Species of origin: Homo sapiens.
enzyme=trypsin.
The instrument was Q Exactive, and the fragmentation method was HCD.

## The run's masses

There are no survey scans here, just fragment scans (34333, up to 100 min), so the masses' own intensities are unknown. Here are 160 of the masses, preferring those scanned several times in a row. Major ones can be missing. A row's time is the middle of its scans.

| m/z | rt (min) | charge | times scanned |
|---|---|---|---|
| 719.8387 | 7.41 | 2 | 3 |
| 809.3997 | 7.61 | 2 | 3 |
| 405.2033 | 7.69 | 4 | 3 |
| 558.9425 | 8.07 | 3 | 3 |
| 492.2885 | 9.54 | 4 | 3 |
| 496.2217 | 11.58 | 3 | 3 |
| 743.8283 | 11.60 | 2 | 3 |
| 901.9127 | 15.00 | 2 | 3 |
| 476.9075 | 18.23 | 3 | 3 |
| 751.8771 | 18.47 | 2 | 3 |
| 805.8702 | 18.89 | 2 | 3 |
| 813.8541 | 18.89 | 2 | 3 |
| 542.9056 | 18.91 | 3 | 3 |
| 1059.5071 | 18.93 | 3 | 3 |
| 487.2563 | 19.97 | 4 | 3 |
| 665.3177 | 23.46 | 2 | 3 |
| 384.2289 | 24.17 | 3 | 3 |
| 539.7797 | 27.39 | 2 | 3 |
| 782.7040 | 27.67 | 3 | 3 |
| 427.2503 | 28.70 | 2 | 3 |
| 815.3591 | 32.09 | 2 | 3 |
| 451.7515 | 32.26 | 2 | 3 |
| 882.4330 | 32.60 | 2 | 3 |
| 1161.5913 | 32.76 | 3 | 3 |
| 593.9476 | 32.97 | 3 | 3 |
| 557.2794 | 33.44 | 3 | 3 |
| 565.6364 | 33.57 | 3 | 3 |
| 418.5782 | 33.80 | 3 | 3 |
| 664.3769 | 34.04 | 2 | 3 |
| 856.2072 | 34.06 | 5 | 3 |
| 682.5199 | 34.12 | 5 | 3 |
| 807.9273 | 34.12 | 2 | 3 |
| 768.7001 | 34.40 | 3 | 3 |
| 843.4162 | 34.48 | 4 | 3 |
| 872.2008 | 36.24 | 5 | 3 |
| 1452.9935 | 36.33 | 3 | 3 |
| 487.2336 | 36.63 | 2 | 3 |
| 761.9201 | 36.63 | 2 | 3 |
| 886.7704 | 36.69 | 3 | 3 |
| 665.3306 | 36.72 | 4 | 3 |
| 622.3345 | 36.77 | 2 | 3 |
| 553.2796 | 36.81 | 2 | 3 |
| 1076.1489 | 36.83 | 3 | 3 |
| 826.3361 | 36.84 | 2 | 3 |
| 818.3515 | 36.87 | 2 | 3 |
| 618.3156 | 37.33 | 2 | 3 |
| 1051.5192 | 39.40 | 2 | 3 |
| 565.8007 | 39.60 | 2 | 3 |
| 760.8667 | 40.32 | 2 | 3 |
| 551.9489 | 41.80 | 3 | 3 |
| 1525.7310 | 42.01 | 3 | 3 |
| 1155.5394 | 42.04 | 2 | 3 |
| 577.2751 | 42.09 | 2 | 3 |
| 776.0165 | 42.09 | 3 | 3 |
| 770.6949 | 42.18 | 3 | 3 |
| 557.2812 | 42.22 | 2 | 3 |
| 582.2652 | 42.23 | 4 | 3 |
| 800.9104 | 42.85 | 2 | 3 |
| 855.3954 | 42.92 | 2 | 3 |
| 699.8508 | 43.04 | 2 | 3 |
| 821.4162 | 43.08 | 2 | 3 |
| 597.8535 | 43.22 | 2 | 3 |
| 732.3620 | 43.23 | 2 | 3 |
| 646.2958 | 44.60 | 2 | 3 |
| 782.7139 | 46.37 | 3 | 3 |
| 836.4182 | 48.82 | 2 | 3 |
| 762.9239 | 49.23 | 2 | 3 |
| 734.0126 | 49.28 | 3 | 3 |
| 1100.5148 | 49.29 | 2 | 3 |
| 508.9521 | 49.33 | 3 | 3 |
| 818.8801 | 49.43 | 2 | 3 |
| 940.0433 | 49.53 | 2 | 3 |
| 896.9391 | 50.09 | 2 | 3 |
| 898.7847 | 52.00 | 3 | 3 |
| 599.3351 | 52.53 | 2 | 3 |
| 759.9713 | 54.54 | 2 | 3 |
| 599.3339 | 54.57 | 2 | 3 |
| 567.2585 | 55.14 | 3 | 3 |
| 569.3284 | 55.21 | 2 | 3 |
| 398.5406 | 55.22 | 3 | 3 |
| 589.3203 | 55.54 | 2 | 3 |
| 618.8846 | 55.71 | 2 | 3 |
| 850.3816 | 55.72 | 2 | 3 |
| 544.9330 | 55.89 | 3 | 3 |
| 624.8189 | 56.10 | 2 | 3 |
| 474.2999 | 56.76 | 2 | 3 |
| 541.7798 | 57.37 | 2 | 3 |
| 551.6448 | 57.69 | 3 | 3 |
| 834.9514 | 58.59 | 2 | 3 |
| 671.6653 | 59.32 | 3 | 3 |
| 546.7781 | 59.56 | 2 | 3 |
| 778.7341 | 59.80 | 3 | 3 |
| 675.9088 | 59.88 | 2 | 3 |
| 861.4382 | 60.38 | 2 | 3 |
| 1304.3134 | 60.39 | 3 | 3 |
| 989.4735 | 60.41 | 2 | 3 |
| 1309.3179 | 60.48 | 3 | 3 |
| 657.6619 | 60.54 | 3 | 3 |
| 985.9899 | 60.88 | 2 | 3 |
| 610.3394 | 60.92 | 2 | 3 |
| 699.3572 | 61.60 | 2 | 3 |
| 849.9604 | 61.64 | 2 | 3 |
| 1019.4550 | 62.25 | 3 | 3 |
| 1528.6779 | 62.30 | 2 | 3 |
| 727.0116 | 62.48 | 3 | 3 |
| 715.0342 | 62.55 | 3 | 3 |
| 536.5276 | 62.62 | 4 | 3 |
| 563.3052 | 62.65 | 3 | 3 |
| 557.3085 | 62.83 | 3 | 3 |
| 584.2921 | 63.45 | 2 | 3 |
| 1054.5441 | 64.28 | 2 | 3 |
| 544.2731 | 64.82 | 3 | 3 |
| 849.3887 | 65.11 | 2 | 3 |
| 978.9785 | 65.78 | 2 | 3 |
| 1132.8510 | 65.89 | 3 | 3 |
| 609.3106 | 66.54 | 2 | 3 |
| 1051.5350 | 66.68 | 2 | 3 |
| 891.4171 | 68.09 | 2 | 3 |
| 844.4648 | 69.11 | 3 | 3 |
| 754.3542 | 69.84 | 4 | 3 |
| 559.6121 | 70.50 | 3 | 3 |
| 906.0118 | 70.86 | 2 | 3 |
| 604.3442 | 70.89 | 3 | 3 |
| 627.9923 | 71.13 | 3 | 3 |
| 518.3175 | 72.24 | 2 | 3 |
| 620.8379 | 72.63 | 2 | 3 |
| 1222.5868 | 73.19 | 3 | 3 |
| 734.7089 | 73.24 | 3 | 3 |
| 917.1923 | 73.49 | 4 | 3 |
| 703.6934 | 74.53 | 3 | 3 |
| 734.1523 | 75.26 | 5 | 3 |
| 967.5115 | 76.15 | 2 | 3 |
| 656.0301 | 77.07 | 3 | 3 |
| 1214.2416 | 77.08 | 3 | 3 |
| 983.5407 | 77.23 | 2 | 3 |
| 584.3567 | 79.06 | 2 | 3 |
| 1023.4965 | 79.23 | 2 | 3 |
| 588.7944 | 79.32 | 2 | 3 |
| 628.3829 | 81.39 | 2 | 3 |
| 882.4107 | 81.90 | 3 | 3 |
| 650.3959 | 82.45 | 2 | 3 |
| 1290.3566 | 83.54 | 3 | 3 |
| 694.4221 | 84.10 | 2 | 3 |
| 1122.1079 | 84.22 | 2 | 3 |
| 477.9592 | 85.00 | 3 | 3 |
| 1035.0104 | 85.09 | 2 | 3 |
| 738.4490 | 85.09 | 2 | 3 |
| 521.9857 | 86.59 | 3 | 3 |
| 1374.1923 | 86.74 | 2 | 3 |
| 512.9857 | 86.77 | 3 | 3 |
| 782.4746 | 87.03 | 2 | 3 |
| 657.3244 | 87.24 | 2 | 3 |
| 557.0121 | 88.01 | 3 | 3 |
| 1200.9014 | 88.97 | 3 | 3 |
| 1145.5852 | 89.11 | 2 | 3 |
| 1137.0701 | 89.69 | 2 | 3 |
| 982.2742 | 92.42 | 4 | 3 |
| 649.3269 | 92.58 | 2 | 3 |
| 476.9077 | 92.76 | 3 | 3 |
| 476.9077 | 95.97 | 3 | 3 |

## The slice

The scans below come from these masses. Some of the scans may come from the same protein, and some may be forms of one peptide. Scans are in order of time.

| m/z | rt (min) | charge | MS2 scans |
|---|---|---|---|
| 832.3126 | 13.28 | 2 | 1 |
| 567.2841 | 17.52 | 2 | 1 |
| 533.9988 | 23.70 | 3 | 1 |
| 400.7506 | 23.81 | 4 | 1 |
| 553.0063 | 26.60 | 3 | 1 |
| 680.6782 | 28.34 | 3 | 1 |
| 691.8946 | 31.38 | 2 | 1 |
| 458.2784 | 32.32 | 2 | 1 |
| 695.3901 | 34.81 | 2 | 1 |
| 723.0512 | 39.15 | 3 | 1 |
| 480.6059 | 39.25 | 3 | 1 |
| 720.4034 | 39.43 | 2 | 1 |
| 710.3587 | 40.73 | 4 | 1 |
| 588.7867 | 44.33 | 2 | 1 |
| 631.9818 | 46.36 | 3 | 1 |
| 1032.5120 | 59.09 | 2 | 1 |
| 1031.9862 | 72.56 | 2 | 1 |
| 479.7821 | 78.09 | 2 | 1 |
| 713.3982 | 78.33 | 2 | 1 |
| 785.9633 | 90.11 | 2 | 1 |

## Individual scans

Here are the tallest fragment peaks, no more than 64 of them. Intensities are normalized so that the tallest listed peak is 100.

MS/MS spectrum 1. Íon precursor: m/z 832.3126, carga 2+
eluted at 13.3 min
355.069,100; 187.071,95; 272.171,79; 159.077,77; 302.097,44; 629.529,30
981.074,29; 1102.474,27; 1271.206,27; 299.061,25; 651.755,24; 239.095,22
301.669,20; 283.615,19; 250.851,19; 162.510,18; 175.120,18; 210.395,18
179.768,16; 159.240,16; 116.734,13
Sequences that fit:
1. DADAGDEDEESEEPR, probability 0.90
From: Opioid growth factor receptor (OGFR, Q9NZT2)
What each peak is: 159.077 a2 | 175.120 y1 | 187.071 b2 | 272.171 y2 | 302.097 b3

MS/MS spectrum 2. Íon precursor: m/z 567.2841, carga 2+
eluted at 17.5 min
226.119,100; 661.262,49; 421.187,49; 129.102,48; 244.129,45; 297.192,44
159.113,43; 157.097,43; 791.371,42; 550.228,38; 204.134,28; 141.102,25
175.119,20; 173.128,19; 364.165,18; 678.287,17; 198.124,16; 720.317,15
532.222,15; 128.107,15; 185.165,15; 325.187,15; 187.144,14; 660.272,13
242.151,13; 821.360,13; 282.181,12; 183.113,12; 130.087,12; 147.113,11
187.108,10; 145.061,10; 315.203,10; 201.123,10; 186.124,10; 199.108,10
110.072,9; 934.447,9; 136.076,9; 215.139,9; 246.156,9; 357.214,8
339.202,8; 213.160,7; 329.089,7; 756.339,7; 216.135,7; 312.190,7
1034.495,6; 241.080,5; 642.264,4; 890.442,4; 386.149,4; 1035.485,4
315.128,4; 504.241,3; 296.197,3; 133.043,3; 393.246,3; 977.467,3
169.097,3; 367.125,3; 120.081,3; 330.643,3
Sequences that fit:
1. VGSVLQEGC(+57.02)GK, probability 0.99
From: Succinate dehydrogenase [ubiquinone] flavoprotein subunit, mitochondrial (SDHA, P31040)
What each peak is: 129.102 a2 | 130.087 y1-NH3 | 133.043 imm(C(cam)) | 145.061 internal GS | 147.113 y1 | 157.097 b2 | 185.165 internal VL-CO | 186.124 y2-H2O | 187.108 y2-NH3 | 204.134 y2 | 213.160 internal VL | 216.135 a3 | 226.119 b3-H2O | 242.151 internal LQ | 244.129 b3 | 315.128 internal QEG | 325.187 b4-H2O | 330.643 y6-H2O^2 | 357.214 internal GSVL | 364.165 y3 | 421.187 y4 | 532.222 y5-H2O | 550.228 y5 | 660.272 y6-H2O | 661.262 y6-NH3 | 678.287 y6 | 791.371 y7 | 890.442 y8 | 977.467 y9 | 1034.495 y10

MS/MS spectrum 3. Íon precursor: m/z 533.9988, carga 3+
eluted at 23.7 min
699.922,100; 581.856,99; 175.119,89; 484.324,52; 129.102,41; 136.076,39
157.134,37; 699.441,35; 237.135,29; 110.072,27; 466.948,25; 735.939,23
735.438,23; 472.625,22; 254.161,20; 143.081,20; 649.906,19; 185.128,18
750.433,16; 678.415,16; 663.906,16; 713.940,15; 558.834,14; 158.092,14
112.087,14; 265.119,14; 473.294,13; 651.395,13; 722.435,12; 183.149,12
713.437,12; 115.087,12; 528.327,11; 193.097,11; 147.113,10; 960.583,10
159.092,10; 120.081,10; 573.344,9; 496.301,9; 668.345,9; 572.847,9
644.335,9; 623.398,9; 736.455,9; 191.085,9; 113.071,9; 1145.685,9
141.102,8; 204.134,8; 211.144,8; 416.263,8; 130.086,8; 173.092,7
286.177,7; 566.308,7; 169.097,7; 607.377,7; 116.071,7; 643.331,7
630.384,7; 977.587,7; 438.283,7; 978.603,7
Sequences that fit:
1. IAPRPASGPIRPIVR, probability 0.90
From: Large ribosomal subunit protein eL13 (RPL13, P26373)
What each peak is: 112.087 imm(R-NH3) | 141.102 internal AP-CO | 157.134 a2 | 158.092 y1-NH3 | 169.097 internal AP | 175.119 y1 | 183.149 internal PI-CO | 185.128 b2 | 211.144 internal PI | 254.161 internal PR | 438.283 b4 | 472.625 y13^3 | 484.324 y4 | 496.301 y14^3 | 528.327 precursor-NH3^3 | 558.834 b11^2 | 566.308 internal PRPASG | 572.847 y11-H2O^2 | 573.344 y11-NH3^2 | 581.856 y11^2 | 623.398 y5-NH3 | 651.395 y12-NH3^2 | 663.906 b13^2 | 699.922 y13-NH3^2 | 713.437 b14^2 | 713.940 b14^2 iso1 | 722.435 a8 | 735.438 y14-NH3^2 | 735.939 y14-NH3^2 iso1 | 750.433 b8 | 977.587 y9-NH3 | 1145.685 y11-NH3

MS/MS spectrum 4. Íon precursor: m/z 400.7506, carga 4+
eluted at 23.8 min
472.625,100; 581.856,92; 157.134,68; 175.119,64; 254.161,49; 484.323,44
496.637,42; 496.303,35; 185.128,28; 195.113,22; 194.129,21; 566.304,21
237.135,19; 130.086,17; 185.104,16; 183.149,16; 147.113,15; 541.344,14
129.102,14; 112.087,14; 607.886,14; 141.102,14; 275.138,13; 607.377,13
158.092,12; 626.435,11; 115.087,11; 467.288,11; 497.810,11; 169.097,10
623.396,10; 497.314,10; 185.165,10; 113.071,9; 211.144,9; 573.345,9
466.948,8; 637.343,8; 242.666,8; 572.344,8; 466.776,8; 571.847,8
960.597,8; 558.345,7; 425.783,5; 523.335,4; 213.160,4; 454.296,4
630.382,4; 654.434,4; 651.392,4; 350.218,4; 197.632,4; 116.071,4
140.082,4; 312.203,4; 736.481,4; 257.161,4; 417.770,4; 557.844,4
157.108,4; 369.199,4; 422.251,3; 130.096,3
Same neutral mass as scan 3, in a different charge state and at about the same time. Shared peaks include that scan's b2, y1, y4, y11^2, y13^3 and y14^3.
Sequences that fit:
1. IAPRPASGPIRPIVR, probability 0.99
From: Large ribosomal subunit protein eL13 (RPL13, P26373)
What each peak is: 112.087 imm(R-NH3) | 141.102 internal AP-CO | 157.108 y1-H2O | 157.134 a2 | 158.092 y1-NH3 | 169.097 internal AP | 175.119 y1 | 183.149 internal PI-CO | 185.128 b2 | 185.165 internal IV-CO | 211.144 internal PI | 213.160 internal IV | 242.666 y4^2 | 254.161 internal PR | 257.161 y2-NH3 | 312.203 y5-NH3^2 | 422.251 internal APRP | 425.783 y7^2 | 454.296 y8^2 | 472.625 y13^3 | 484.323 y4 | 496.303 y14^3 | 496.637 y14^3 iso1 | 497.810 y9^2 | 566.304 internal PRPASG | 573.345 y11-NH3^2 | 581.856 y11^2 | 623.396 y5-NH3 | 651.392 y12-NH3^2 | 736.481 y6-NH3

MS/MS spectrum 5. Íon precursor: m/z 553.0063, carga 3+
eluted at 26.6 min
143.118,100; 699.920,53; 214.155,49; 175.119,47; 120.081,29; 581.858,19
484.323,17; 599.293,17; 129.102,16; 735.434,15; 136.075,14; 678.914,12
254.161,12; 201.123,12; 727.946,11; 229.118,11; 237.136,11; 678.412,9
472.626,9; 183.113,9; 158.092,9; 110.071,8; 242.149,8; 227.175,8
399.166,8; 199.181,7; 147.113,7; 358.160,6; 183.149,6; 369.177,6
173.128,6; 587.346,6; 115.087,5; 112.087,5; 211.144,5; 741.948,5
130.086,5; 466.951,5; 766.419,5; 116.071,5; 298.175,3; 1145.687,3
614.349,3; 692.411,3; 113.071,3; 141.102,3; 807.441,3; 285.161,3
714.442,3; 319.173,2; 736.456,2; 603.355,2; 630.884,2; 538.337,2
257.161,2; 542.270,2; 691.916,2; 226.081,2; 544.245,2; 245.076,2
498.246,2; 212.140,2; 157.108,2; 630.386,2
Sequences that fit:
1. (+57.02)-IAPRPASGPIRPIVR, probability 0.35
2. something unlisted, probability 0.65
From: Large ribosomal subunit protein eL13 (RPL13, P26373), if the peptide is right
What each peak is: 112.087 imm(R-NH3) | 143.118 a1 | 157.108 y1-H2O | 158.092 y1-NH3 | 175.119 y1 | 183.149 internal PI-CO | 211.144 internal PI | 214.155 a2 | 242.149 b2 | 254.161 internal PR | 257.161 y2-NH3 | 472.626 y13^3 | 484.323 y4 | 581.858 y11^2 | 587.346 b11^2 | 692.411 b13^2 | 699.920 y13-NH3^2 | 735.434 y14-NH3^2 | 741.948 b14^2 | 807.441 b8 | 1145.687 y11-NH3

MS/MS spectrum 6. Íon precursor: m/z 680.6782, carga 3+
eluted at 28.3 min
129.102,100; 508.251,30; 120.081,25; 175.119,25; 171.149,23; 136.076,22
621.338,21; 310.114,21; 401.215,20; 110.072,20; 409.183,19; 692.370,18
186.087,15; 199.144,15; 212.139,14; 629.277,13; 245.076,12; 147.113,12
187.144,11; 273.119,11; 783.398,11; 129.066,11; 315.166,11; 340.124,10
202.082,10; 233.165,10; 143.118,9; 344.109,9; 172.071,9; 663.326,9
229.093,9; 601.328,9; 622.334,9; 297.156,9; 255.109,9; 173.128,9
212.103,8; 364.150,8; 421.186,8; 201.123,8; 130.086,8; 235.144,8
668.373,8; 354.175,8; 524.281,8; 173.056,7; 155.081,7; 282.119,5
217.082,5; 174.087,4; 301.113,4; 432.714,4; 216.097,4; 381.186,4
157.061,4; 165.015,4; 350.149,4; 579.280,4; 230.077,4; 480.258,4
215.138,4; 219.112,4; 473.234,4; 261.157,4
Sequences that fit:
1. AGAGPPGAQGPGPEGQSPAPALR, probability 0.60
2. something unlisted, probability 0.40
From: Ras and Rab interactor-like protein (RINL, Q6ZS11), if the peptide is right
What each peak is: 129.066 b2 | 175.119 y1 | 354.175 b5 | 480.258 a7 | 508.251 b7

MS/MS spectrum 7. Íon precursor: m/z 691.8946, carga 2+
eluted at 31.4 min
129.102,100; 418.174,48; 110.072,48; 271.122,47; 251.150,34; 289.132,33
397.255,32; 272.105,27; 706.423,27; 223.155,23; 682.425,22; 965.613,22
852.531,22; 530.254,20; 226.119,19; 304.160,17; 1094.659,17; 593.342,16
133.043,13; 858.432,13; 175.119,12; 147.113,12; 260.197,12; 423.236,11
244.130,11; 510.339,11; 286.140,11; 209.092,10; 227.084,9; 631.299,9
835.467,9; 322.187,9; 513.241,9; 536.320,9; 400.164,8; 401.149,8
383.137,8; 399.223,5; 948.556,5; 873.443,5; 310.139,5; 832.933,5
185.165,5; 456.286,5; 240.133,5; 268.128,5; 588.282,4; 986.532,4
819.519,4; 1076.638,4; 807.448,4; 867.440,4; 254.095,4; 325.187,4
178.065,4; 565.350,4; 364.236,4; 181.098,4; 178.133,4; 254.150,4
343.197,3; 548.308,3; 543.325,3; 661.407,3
Sequences that fit:
1. C(+57.02)KELGITALHIK, probability 0.99
From: Small ribosomal subunit protein uS11 (RPS14, P62263)
What each peak is: 110.072 imm(H) | 129.102 y1-H2O | 133.043 a1 | 147.113 y1 | 223.155 internal LH-CO | 251.150 internal LH | 260.197 y2 | 271.122 b2-H2O | 272.105 b2-NH3 | 289.132 b2 | 322.187 internal ALH | 343.197 internal GITA | 364.236 internal LHI | 397.255 y3 | 400.164 b3-H2O | 401.149 b3-NH3 | 418.174 b3 | 423.236 internal TALH | 510.339 y4 | 588.282 b5 | 682.425 y6 | 852.531 y8 | 873.443 b8 | 965.613 y9 | 986.532 b9 | 1076.638 y10-H2O | 1094.659 y10

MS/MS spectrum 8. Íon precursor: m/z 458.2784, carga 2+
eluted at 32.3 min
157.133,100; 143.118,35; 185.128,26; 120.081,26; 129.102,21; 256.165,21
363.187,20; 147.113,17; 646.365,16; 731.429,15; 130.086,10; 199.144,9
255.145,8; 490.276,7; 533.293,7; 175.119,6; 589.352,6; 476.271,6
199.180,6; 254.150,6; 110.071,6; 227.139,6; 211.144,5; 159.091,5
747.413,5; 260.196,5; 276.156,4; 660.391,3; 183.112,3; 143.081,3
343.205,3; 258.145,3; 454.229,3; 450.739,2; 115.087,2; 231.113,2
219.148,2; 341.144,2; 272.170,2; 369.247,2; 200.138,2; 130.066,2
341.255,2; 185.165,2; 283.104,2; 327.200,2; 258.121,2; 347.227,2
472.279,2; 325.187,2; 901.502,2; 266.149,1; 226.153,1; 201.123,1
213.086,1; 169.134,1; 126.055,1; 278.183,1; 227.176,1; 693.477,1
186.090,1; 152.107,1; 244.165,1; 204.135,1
Sequences that fit:
1. AIAALISEK, probability 0.99
From: DnaJ homolog subfamily C member 10 (DNAJC10, Q8IXB1)
What each peak is: 115.087 internal AA-CO | 129.102 y1-H2O | 130.086 y1-NH3 | 143.081 internal AA | 147.113 y1 | 157.133 a2 | 183.112 internal IS-H2O | 185.128 b2 | 199.180 internal LI-CO | 201.123 internal IS | 227.176 internal LI | 256.165 b3 | 258.145 y2-H2O | 276.156 y2 | 327.200 b4 | 363.187 y3 | 369.247 internal IAAL | 476.271 y4 | 589.352 y5 | 660.391 y6 | 731.429 y7

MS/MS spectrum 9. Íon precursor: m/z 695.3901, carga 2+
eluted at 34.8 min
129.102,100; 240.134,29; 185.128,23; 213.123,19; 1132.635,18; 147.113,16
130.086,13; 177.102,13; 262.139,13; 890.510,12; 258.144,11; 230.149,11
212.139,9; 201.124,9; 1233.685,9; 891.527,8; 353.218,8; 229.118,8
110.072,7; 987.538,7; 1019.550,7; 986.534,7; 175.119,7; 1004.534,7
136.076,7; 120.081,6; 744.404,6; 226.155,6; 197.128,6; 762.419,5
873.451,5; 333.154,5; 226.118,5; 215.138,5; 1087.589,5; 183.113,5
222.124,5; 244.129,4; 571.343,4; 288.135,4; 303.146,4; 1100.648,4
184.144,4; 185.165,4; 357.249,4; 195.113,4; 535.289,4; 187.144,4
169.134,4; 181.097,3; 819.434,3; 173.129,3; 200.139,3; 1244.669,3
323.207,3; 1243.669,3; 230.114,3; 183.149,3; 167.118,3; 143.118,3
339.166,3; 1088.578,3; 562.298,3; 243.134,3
Sequences that fit:
1. (+57.02)-VTLEYRPVIDK, probability 0.90
From: Succinate dehydrogenase [ubiquinone] flavoprotein subunit, mitochondrial (SDHA, P31040)
What each peak is: 129.102 a1 | 130.086 y1-NH3 | 136.076 imm(Y) | 147.113 y1 | 169.134 internal PV-CO | 187.144 internal TL-CO | 197.128 internal PV | 201.124 internal ID-CO | 215.138 internal TL | 229.118 internal ID | 230.149 a2 | 240.134 b2-H2O | 243.134 internal LE | 244.129 y2-H2O | 258.144 b2 | 262.139 y2 | 353.218 b3-H2O | 562.298 internal LEYR | 571.343 y5 | 819.434 b6 | 890.510 y7 | 1019.550 y8 | 1132.635 y9 | 1233.685 y10 | 1243.669 b10 | 1244.669 b10 iso1

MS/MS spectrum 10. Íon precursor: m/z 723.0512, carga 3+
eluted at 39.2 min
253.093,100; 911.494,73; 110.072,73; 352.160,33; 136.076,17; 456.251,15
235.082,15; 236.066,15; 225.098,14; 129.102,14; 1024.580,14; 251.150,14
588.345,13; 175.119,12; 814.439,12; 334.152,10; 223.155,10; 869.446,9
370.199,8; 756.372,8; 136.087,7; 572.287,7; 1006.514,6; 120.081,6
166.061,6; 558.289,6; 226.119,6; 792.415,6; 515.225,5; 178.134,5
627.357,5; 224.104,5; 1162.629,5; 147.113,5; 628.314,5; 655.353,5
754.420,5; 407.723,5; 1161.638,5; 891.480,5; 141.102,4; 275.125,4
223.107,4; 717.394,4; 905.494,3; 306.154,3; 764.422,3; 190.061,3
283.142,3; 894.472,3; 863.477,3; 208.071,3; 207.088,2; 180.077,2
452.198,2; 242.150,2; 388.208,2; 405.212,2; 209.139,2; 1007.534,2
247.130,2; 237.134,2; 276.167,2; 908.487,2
Sequences that fit:
1. DHVYLQLHHLPPEQLATR, probability 0.99
From: Succinate dehydrogenase [ubiquinone] flavoprotein subunit, mitochondrial (SDHA, P31040)
What each peak is: 110.072 imm(H) | 136.076 imm(Y) | 175.119 y1 | 209.139 internal HV-CO | 223.155 internal LH-CO | 225.098 a2 | 235.082 b2-H2O | 237.134 internal HV | 242.150 internal LQ | 247.130 internal HH-CO | 251.150 internal LH | 253.093 b2 | 275.125 internal HH | 276.167 y2 | 334.152 b3-H2O | 352.160 b3 | 388.208 internal LHH | 405.212 internal YLQ | 407.723 y7^2 | 456.251 y8^2 | 515.225 b4 | 572.287 b9^2 | 588.345 y5 | 628.314 b5 | 717.394 y6 | 756.372 b6 | 814.439 y7 | 869.446 b7 | 894.472 y8-NH3 | 908.487 y15^2 | 911.494 y8 | 1006.514 b8 | 1024.580 y9 | 1161.638 y10

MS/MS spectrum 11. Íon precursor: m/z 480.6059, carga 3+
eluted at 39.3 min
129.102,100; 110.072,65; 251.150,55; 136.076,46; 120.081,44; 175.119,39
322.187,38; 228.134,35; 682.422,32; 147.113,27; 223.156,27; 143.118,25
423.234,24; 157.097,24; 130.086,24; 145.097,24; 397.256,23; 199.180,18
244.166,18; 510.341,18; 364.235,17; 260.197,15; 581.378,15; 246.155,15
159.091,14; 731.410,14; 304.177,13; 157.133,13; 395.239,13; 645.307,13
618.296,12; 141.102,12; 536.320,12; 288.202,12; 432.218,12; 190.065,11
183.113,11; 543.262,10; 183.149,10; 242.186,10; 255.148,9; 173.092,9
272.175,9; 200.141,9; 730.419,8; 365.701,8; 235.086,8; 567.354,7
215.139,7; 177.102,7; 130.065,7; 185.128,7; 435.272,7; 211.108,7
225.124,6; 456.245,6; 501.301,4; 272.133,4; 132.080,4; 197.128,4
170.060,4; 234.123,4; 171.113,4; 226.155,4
Sequences that fit:
1. (+57.02)-C(+57.02)KELGITALHIK, probability 0.45
2. C(+57.02)K(+57.02)ELGITALHIK, probability 0.15
3. C(+57.02)KE(+57.02)LGITALHIK, probability 0.05
4. something unlisted, probability 0.35
Too few site-determining ions to place the modification firmly.
From: Small ribosomal subunit protein uS11 (RPS14, P62263), if the peptide is right
What each peak is (top candidate): 110.072 imm(H) | 129.102 y1-H2O | 130.086 y1-NH3 | 147.113 y1 | 190.065 a1 | 242.186 y2-H2O | 260.197 y2 | 322.187 internal ALH | 364.235 internal LHI | 397.256 y3 | 423.234 internal TALH | 435.272 internal ALHI | 510.341 y4 | 581.378 y5 | 645.307 b5 | 682.422 y6

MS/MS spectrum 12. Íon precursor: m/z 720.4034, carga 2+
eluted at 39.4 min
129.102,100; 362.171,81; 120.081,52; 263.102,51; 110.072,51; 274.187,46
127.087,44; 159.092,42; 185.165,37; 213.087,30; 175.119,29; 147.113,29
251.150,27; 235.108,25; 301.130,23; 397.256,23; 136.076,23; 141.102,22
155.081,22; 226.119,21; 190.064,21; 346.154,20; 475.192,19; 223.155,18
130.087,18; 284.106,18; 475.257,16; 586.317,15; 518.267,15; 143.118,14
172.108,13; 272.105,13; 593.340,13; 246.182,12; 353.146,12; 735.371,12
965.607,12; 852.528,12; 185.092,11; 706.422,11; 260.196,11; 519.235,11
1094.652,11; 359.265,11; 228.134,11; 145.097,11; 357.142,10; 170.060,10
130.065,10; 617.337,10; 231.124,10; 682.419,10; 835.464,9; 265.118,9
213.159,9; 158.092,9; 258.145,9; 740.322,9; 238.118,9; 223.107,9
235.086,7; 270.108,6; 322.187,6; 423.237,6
Against scan 7, this peptide measures about 57.02 Da heavier. Shared peaks include scan 7's y1, y2, y3, y6, y8, y9 and y10. Shifted by that mass: scan 7's b2 to 346.154, b3 to 475.192.
Sequences that fit:
1. (+57.02)-C(+57.02)KELGITALHIK, probability 0.55
2. C(+57.02)K(+57.02)ELGITALHIK, probability 0.20
3. something unlisted, probability 0.25
Too few site-determining ions to place the modification firmly.
From: Small ribosomal subunit protein uS11 (RPS14, P62263), if the peptide is right
What each peak is (top candidate): 110.072 imm(H) | 129.102 y1-H2O | 130.087 y1-NH3 | 147.113 y1 | 190.064 a1 | 260.196 y2 | 346.154 b2 | 397.256 y3 | 475.192 b3 | 682.419 y6 | 852.528 y8 | 965.607 y9 | 1094.652 y10

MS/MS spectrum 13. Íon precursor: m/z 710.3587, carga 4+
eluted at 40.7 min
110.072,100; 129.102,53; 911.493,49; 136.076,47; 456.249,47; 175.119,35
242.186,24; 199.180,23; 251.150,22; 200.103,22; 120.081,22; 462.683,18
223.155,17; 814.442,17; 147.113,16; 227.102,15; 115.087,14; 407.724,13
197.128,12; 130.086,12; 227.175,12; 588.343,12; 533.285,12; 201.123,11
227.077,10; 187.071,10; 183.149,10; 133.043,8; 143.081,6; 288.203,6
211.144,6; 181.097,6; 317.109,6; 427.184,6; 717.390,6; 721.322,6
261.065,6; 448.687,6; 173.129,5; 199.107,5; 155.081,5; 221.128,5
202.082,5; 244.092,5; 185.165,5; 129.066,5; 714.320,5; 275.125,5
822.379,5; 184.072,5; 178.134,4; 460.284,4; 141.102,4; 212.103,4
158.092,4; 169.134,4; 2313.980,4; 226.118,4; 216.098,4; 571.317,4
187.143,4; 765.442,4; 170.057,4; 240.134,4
Sequences that fit:
1. (+43.01)-GC(+57.02)GPEKDHVYLQLHHLPPEQLATR, probability 0.40
2. something unlisted, probability 0.60
From: Succinate dehydrogenase [ubiquinone] flavoprotein subunit, mitochondrial (SDHA, P31040), if the peptide is right
What each peak is: 110.072 imm(H) | 133.043 imm(C(cam)) | 136.076 imm(Y) | 155.081 internal GP | 158.092 y1-NH3 | 175.119 y1 | 183.149 internal LP-CO | 199.107 internal PE-CO | 211.144 internal LP | 223.155 internal LH-CO | 227.102 internal PE | 251.150 internal LH | 261.065 b2 | 275.125 internal HH | 407.724 y7^2 | 456.249 y8^2 | 460.284 y4 | 462.683 b8^2 | 571.317 y5-NH3 | 588.343 y5 | 714.320 b12^2 | 717.390 y6 | 814.442 y7 | 911.493 y8

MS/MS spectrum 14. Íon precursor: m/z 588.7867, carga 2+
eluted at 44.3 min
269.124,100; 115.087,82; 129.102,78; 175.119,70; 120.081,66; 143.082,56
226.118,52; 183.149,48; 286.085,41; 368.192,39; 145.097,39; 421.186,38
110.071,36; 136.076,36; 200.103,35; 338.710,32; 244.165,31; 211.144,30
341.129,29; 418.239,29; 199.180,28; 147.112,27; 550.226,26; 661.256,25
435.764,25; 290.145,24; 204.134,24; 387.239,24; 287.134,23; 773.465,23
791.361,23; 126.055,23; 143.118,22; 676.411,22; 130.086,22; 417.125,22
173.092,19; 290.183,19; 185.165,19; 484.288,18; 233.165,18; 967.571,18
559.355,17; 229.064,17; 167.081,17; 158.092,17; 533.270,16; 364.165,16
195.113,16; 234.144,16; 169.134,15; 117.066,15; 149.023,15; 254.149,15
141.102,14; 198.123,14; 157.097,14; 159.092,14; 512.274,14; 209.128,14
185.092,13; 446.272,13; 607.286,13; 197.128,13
Relative to scan 2, this peptide measures about 43.01 Da heavier. Recurring here: that scan's y1, y2, y3, y4, y5 and y7. Shifted by that mass: that scan's b2 to 200.103, b3 to 287.134.
Sequences that fit:
1. (+43.01)-VGSVLQEGC(+57.02)GK, probability 0.85
2. something unlisted, probability 0.15
From: Succinate dehydrogenase [ubiquinone] flavoprotein subunit, mitochondrial (SDHA, P31040)
What each peak is: 115.087 a1 | 129.102 y1-H2O | 130.086 y1-NH3 | 143.082 b1 | 147.112 y1 | 200.103 b2 | 204.134 y2 | 269.124 b3-H2O | 287.134 b3 | 364.165 y3 | 368.192 b4-H2O | 421.186 y4 | 550.226 y5 | 661.256 y6-NH3 | 791.361 y7

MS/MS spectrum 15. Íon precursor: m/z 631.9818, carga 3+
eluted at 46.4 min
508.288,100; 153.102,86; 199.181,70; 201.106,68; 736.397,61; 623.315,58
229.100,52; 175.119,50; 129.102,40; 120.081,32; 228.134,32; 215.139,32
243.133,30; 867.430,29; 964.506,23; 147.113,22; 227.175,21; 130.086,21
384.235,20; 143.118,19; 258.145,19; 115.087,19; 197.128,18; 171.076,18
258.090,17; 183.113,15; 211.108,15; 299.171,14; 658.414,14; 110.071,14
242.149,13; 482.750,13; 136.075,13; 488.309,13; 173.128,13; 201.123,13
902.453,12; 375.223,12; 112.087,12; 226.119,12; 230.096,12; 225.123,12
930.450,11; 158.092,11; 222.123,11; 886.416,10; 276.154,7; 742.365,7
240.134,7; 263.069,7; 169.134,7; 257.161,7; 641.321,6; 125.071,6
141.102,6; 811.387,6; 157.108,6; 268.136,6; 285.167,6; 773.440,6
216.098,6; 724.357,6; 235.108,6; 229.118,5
Sequences that fit:
1. VQRPC(+57.02)TSTPMIDSFVR, probability 0.99
From: Ubiquitin carboxyl-terminal hydrolase 10 (USP10, Q14694)
What each peak is: 112.087 imm(R-NH3) | 120.081 imm(F) | 157.108 y1-H2O | 158.092 y1-NH3 | 175.119 y1 | 211.108 b2-NH3 | 228.134 b2 | 257.161 y2-NH3 | 384.235 b3 | 482.750 y8^2 | 508.288 y4 | 623.315 y5 | 641.321 b5 | 724.357 b6-H2O | 736.397 y6 | 742.365 b6 | 811.387 b7-H2O | 867.430 y7 | 902.453 a8 | 930.450 b8

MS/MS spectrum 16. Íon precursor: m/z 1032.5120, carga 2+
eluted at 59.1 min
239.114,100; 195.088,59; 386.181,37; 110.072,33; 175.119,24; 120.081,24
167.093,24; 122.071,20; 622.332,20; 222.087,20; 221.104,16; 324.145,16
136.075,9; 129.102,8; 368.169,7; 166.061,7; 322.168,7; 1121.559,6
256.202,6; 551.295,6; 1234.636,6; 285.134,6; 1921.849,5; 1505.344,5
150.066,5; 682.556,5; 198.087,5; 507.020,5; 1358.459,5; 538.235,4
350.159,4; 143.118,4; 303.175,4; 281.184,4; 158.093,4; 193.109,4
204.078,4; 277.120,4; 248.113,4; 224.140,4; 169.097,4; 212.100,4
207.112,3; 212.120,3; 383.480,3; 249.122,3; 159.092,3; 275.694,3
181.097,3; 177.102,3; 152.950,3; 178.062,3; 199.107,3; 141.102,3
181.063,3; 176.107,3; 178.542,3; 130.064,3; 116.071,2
Sequences that fit:
1. THFTSQQLQELEATFQR, probability 0.99
From: Pituitary homeobox 1 (PITX1, P78337) (or a close relative)
What each peak is: 110.072 imm(H) | 120.081 imm(F) | 158.093 y1-NH3 | 175.119 y1 | 221.104 b2-H2O | 239.114 b2 | 249.122 internal FT | 285.134 internal HF | 303.175 y2 | 368.169 b3-H2O | 386.181 b3 | 551.295 y4 | 622.332 y5 | 1121.559 y9 | 1234.636 y10

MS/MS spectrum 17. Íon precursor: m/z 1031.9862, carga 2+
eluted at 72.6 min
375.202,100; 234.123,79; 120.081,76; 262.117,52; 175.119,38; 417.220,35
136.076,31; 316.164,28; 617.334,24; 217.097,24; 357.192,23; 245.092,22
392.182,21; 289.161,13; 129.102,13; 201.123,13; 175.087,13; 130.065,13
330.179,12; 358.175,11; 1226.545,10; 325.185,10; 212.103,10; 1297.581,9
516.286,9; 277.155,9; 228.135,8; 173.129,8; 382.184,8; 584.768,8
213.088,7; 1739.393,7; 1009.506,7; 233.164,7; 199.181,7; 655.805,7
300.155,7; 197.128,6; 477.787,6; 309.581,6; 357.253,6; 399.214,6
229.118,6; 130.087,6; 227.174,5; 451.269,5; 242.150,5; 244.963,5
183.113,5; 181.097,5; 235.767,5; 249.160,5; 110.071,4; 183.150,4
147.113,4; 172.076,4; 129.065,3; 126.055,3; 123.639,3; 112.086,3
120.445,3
Sequences that fit:
1. NFLYDIAGC(+57.02)SGTFTVQNR, probability 0.99
From: GMP synthase [glutamine-hydrolyzing] (GMPS, P49915)
What each peak is: 112.086 imm(R-NH3) | 120.081 imm(F) | 129.065 internal AG | 136.076 imm(Y) | 173.129 internal TV-CO | 175.119 y1 | 183.113 internal TV-H2O | 201.123 internal TV | 228.135 internal VQ | 229.118 internal DI | 234.123 a2 | 242.150 internal IAG | 245.092 b2-NH3 | 249.160 internal LY-CO | 262.117 b2 | 277.155 internal LY | 289.161 y2 | 300.155 internal DIA | 357.192 b3-H2O | 358.175 b3-NH3 | 375.202 b3 | 392.182 internal LYD | 417.220 y3 | 516.286 y4 | 617.334 y5 | 1009.506 y9 | 1226.545 y11 | 1297.581 y12

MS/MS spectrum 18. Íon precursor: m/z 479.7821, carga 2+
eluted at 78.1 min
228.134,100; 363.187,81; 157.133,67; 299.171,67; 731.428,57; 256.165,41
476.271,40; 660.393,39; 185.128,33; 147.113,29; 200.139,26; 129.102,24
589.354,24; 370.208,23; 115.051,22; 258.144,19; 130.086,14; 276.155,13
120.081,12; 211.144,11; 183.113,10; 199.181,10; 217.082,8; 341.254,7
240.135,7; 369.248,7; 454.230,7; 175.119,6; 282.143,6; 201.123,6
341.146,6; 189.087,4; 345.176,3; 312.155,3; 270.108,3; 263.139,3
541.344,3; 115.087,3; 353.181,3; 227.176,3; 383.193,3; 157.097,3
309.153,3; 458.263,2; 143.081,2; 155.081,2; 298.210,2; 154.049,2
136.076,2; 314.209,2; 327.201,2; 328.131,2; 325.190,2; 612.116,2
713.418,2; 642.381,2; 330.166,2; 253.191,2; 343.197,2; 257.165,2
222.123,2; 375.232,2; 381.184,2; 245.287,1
Relative to scan 8, the neutral mass is about 43.01 Da heavier. The peaks in common include scan 8's y1, y2, y3, y4, y5, y6 and y7. Shifted by that mass: that scan's b2 to 228.134, b3 to 299.171, b4 to 370.208.
Sequences that fit:
1. (+43.01)-AIAALISEK, probability 0.85
2. something unlisted, probability 0.15
From: DnaJ homolog subfamily C member 10 (DNAJC10, Q8IXB1)
What each peak is: 115.051 b1 | 115.087 internal AA-CO | 129.102 y1-H2O | 130.086 y1-NH3 | 143.081 internal AA | 147.113 y1 | 157.133 internal IA-CO | 183.113 internal IS-H2O | 185.128 internal IA | 189.087 internal SE-CO | 199.181 internal LI-CO | 200.139 a2 | 201.123 internal IS | 217.082 internal SE | 227.176 internal LI | 228.134 b2 | 256.165 internal IAA | 258.144 y2-H2O | 276.155 y2 | 298.210 internal ALI | 299.171 b3 | 312.155 internal ISE-H2O | 314.209 internal LIS | 330.166 internal ISE | 345.176 y3-H2O | 363.187 y3 | 369.248 internal IAAL | 370.208 b4 | 458.263 y4-H2O | 476.271 y4 | 589.354 y5 | 642.381 y6-H2O | 660.393 y6 | 713.418 y7-H2O | 731.428 y7

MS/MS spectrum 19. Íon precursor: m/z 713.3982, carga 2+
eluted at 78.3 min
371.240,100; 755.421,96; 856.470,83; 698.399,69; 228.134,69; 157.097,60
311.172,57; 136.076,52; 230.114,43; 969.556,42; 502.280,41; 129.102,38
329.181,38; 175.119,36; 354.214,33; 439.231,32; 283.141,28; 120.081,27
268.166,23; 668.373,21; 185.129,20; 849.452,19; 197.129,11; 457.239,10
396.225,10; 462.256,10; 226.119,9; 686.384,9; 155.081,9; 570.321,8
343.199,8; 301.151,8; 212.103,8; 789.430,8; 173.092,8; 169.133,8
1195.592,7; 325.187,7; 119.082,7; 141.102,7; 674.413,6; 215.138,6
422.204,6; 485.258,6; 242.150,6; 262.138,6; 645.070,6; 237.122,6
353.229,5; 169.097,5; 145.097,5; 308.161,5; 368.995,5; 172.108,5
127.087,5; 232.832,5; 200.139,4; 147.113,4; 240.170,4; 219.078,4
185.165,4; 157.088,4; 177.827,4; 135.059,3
Sequences that fit:
1. (+43.01)-LATQLTGPVMPVR, probability 0.90
From: Large ribosomal subunit protein eL13 (RPL13, P26373)
What each peak is: 127.087 internal GP-CO | 129.102 a1 | 145.097 internal AT-CO | 155.081 internal GP | 157.097 b1 | 169.133 internal PV-CO | 173.092 internal AT | 175.119 y1 | 197.129 internal PV | 200.139 a2 | 212.103 internal TQ-H2O | 215.138 internal LT | 228.134 b2 | 230.114 internal TQ | 242.150 internal QL | 283.141 internal ATQ-H2O | 301.151 internal ATQ | 311.172 b3-H2O | 325.187 internal TQL-H2O | 329.181 b3 | 343.199 internal TQL | 353.229 y3-H2O | 354.214 y3-NH3 | 371.240 y3 | 439.231 b4-H2O | 457.239 b4 | 485.258 y4-NH3 | 502.280 y4 | 570.321 b5 | 698.399 y6 | 755.421 y7 | 856.470 y8 | 969.556 y9

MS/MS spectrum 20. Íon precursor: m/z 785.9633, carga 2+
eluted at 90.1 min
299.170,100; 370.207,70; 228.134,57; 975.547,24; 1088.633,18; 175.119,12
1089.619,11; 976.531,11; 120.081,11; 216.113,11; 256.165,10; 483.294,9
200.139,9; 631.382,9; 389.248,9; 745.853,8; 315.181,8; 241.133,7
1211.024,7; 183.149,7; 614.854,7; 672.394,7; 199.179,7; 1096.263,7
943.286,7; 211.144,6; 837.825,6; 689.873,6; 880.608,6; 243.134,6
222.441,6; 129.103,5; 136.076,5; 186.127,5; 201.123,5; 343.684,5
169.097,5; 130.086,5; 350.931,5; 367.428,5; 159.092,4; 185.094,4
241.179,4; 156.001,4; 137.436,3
Relative to scan 18, this peptide measures about 612.36 Da heavier. Shared peaks include scan 18's b2, b3 and b4. Shifted by that mass: scan 18's y3 to 975.547 (y8 here), y4 to 1088.633 (y9 here).
Sequences that fit:
1. (+43.01)-AIAALISEKLETLR, probability 0.85
2. something unlisted, probability 0.15
From: DnaJ homolog subfamily C member 10 (DNAJC10, Q8IXB1)
What each peak is: 175.119 y1 | 200.139 a2 | 201.123 internal IS | 228.134 b2 | 243.134 internal LE | 256.165 internal IAA | 299.170 b3 | 370.207 b4 | 389.248 y3 | 483.294 b5 | 631.382 y5 | 672.394 y12^2 | 975.547 y8 | 1088.633 y9

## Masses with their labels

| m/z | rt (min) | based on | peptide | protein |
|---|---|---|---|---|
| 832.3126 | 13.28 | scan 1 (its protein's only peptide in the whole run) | DADAGDEDEESEEPR | OGFR (rests on one peptide) |
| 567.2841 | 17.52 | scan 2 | VGSVLQEGC(+57.02)GK | SDHA |
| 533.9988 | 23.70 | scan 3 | IAPRPASGPIRPIVR | RPL13 |
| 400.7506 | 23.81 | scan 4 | IAPRPASGPIRPIVR | RPL13 |
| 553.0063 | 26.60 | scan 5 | (+57.02)-IAPRPASGPIRPIVR (only a guess) | RPL13, if the peptide is right |
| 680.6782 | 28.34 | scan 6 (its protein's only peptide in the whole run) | AGAGPPGAQGPGPEGQSPAPALR (uncertain) | RINL, if the peptide is right (rests on one peptide) |
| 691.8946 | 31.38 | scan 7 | C(+57.02)KELGITALHIK | RPS14 |
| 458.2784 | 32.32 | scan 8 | AIAALISEK | DNAJC10 |
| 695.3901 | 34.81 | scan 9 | (+57.02)-VTLEYRPVIDK | SDHA |
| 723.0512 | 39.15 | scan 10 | DHVYLQLHHLPPEQLATR | SDHA |
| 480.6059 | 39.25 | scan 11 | (+57.02)-C(+57.02)KELGITALHIK (only a guess) | RPS14, if the peptide is right |
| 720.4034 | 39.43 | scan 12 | (+57.02)-C(+57.02)KELGITALHIK (uncertain) | RPS14, if the peptide is right |
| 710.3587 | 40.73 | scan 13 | (+43.01)-GC(+57.02)GPEKDHVYLQLHHLPPEQLATR (only a guess) | SDHA, if the peptide is right |
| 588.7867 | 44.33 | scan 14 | (+43.01)-VGSVLQEGC(+57.02)GK | SDHA |
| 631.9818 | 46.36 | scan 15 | VQRPC(+57.02)TSTPMIDSFVR | USP10 |
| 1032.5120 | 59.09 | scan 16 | THFTSQQLQELEATFQR | PITX1 (or a close relative) |
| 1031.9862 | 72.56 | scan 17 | NFLYDIAGC(+57.02)SGTFTVQNR | GMPS |
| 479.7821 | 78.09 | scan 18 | (+43.01)-AIAALISEK | DNAJC10 |
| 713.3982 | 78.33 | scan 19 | (+43.01)-LATQLTGPVMPVR | RPL13 |
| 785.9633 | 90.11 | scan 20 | (+43.01)-AIAALISEKLETLR | DNAJC10 |

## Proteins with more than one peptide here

- Scans 2, 9, 10 and 14: 3 peptides of Succinate dehydrogenase [ubiquinone] flavoprotein subunit, mitochondrial (SDHA, P31040). These scans cover residues 362-379, 528-538 and 637-647 of its 664 residues. Scan 13 may belong here too.
- Scans 3, 4 and 19: 2 peptides of Large ribosomal subunit protein eL13 (RPL13, P26373). These scans cover residues 46-60 and 146-158 of its 211 residues. Scan 5 may belong here too.
- Scans 8, 18 and 20: 2 peptides of DnaJ homolog subfamily C member 10 (DNAJC10, Q8IXB1). These scans cover residues 770-783 of its 793 residues.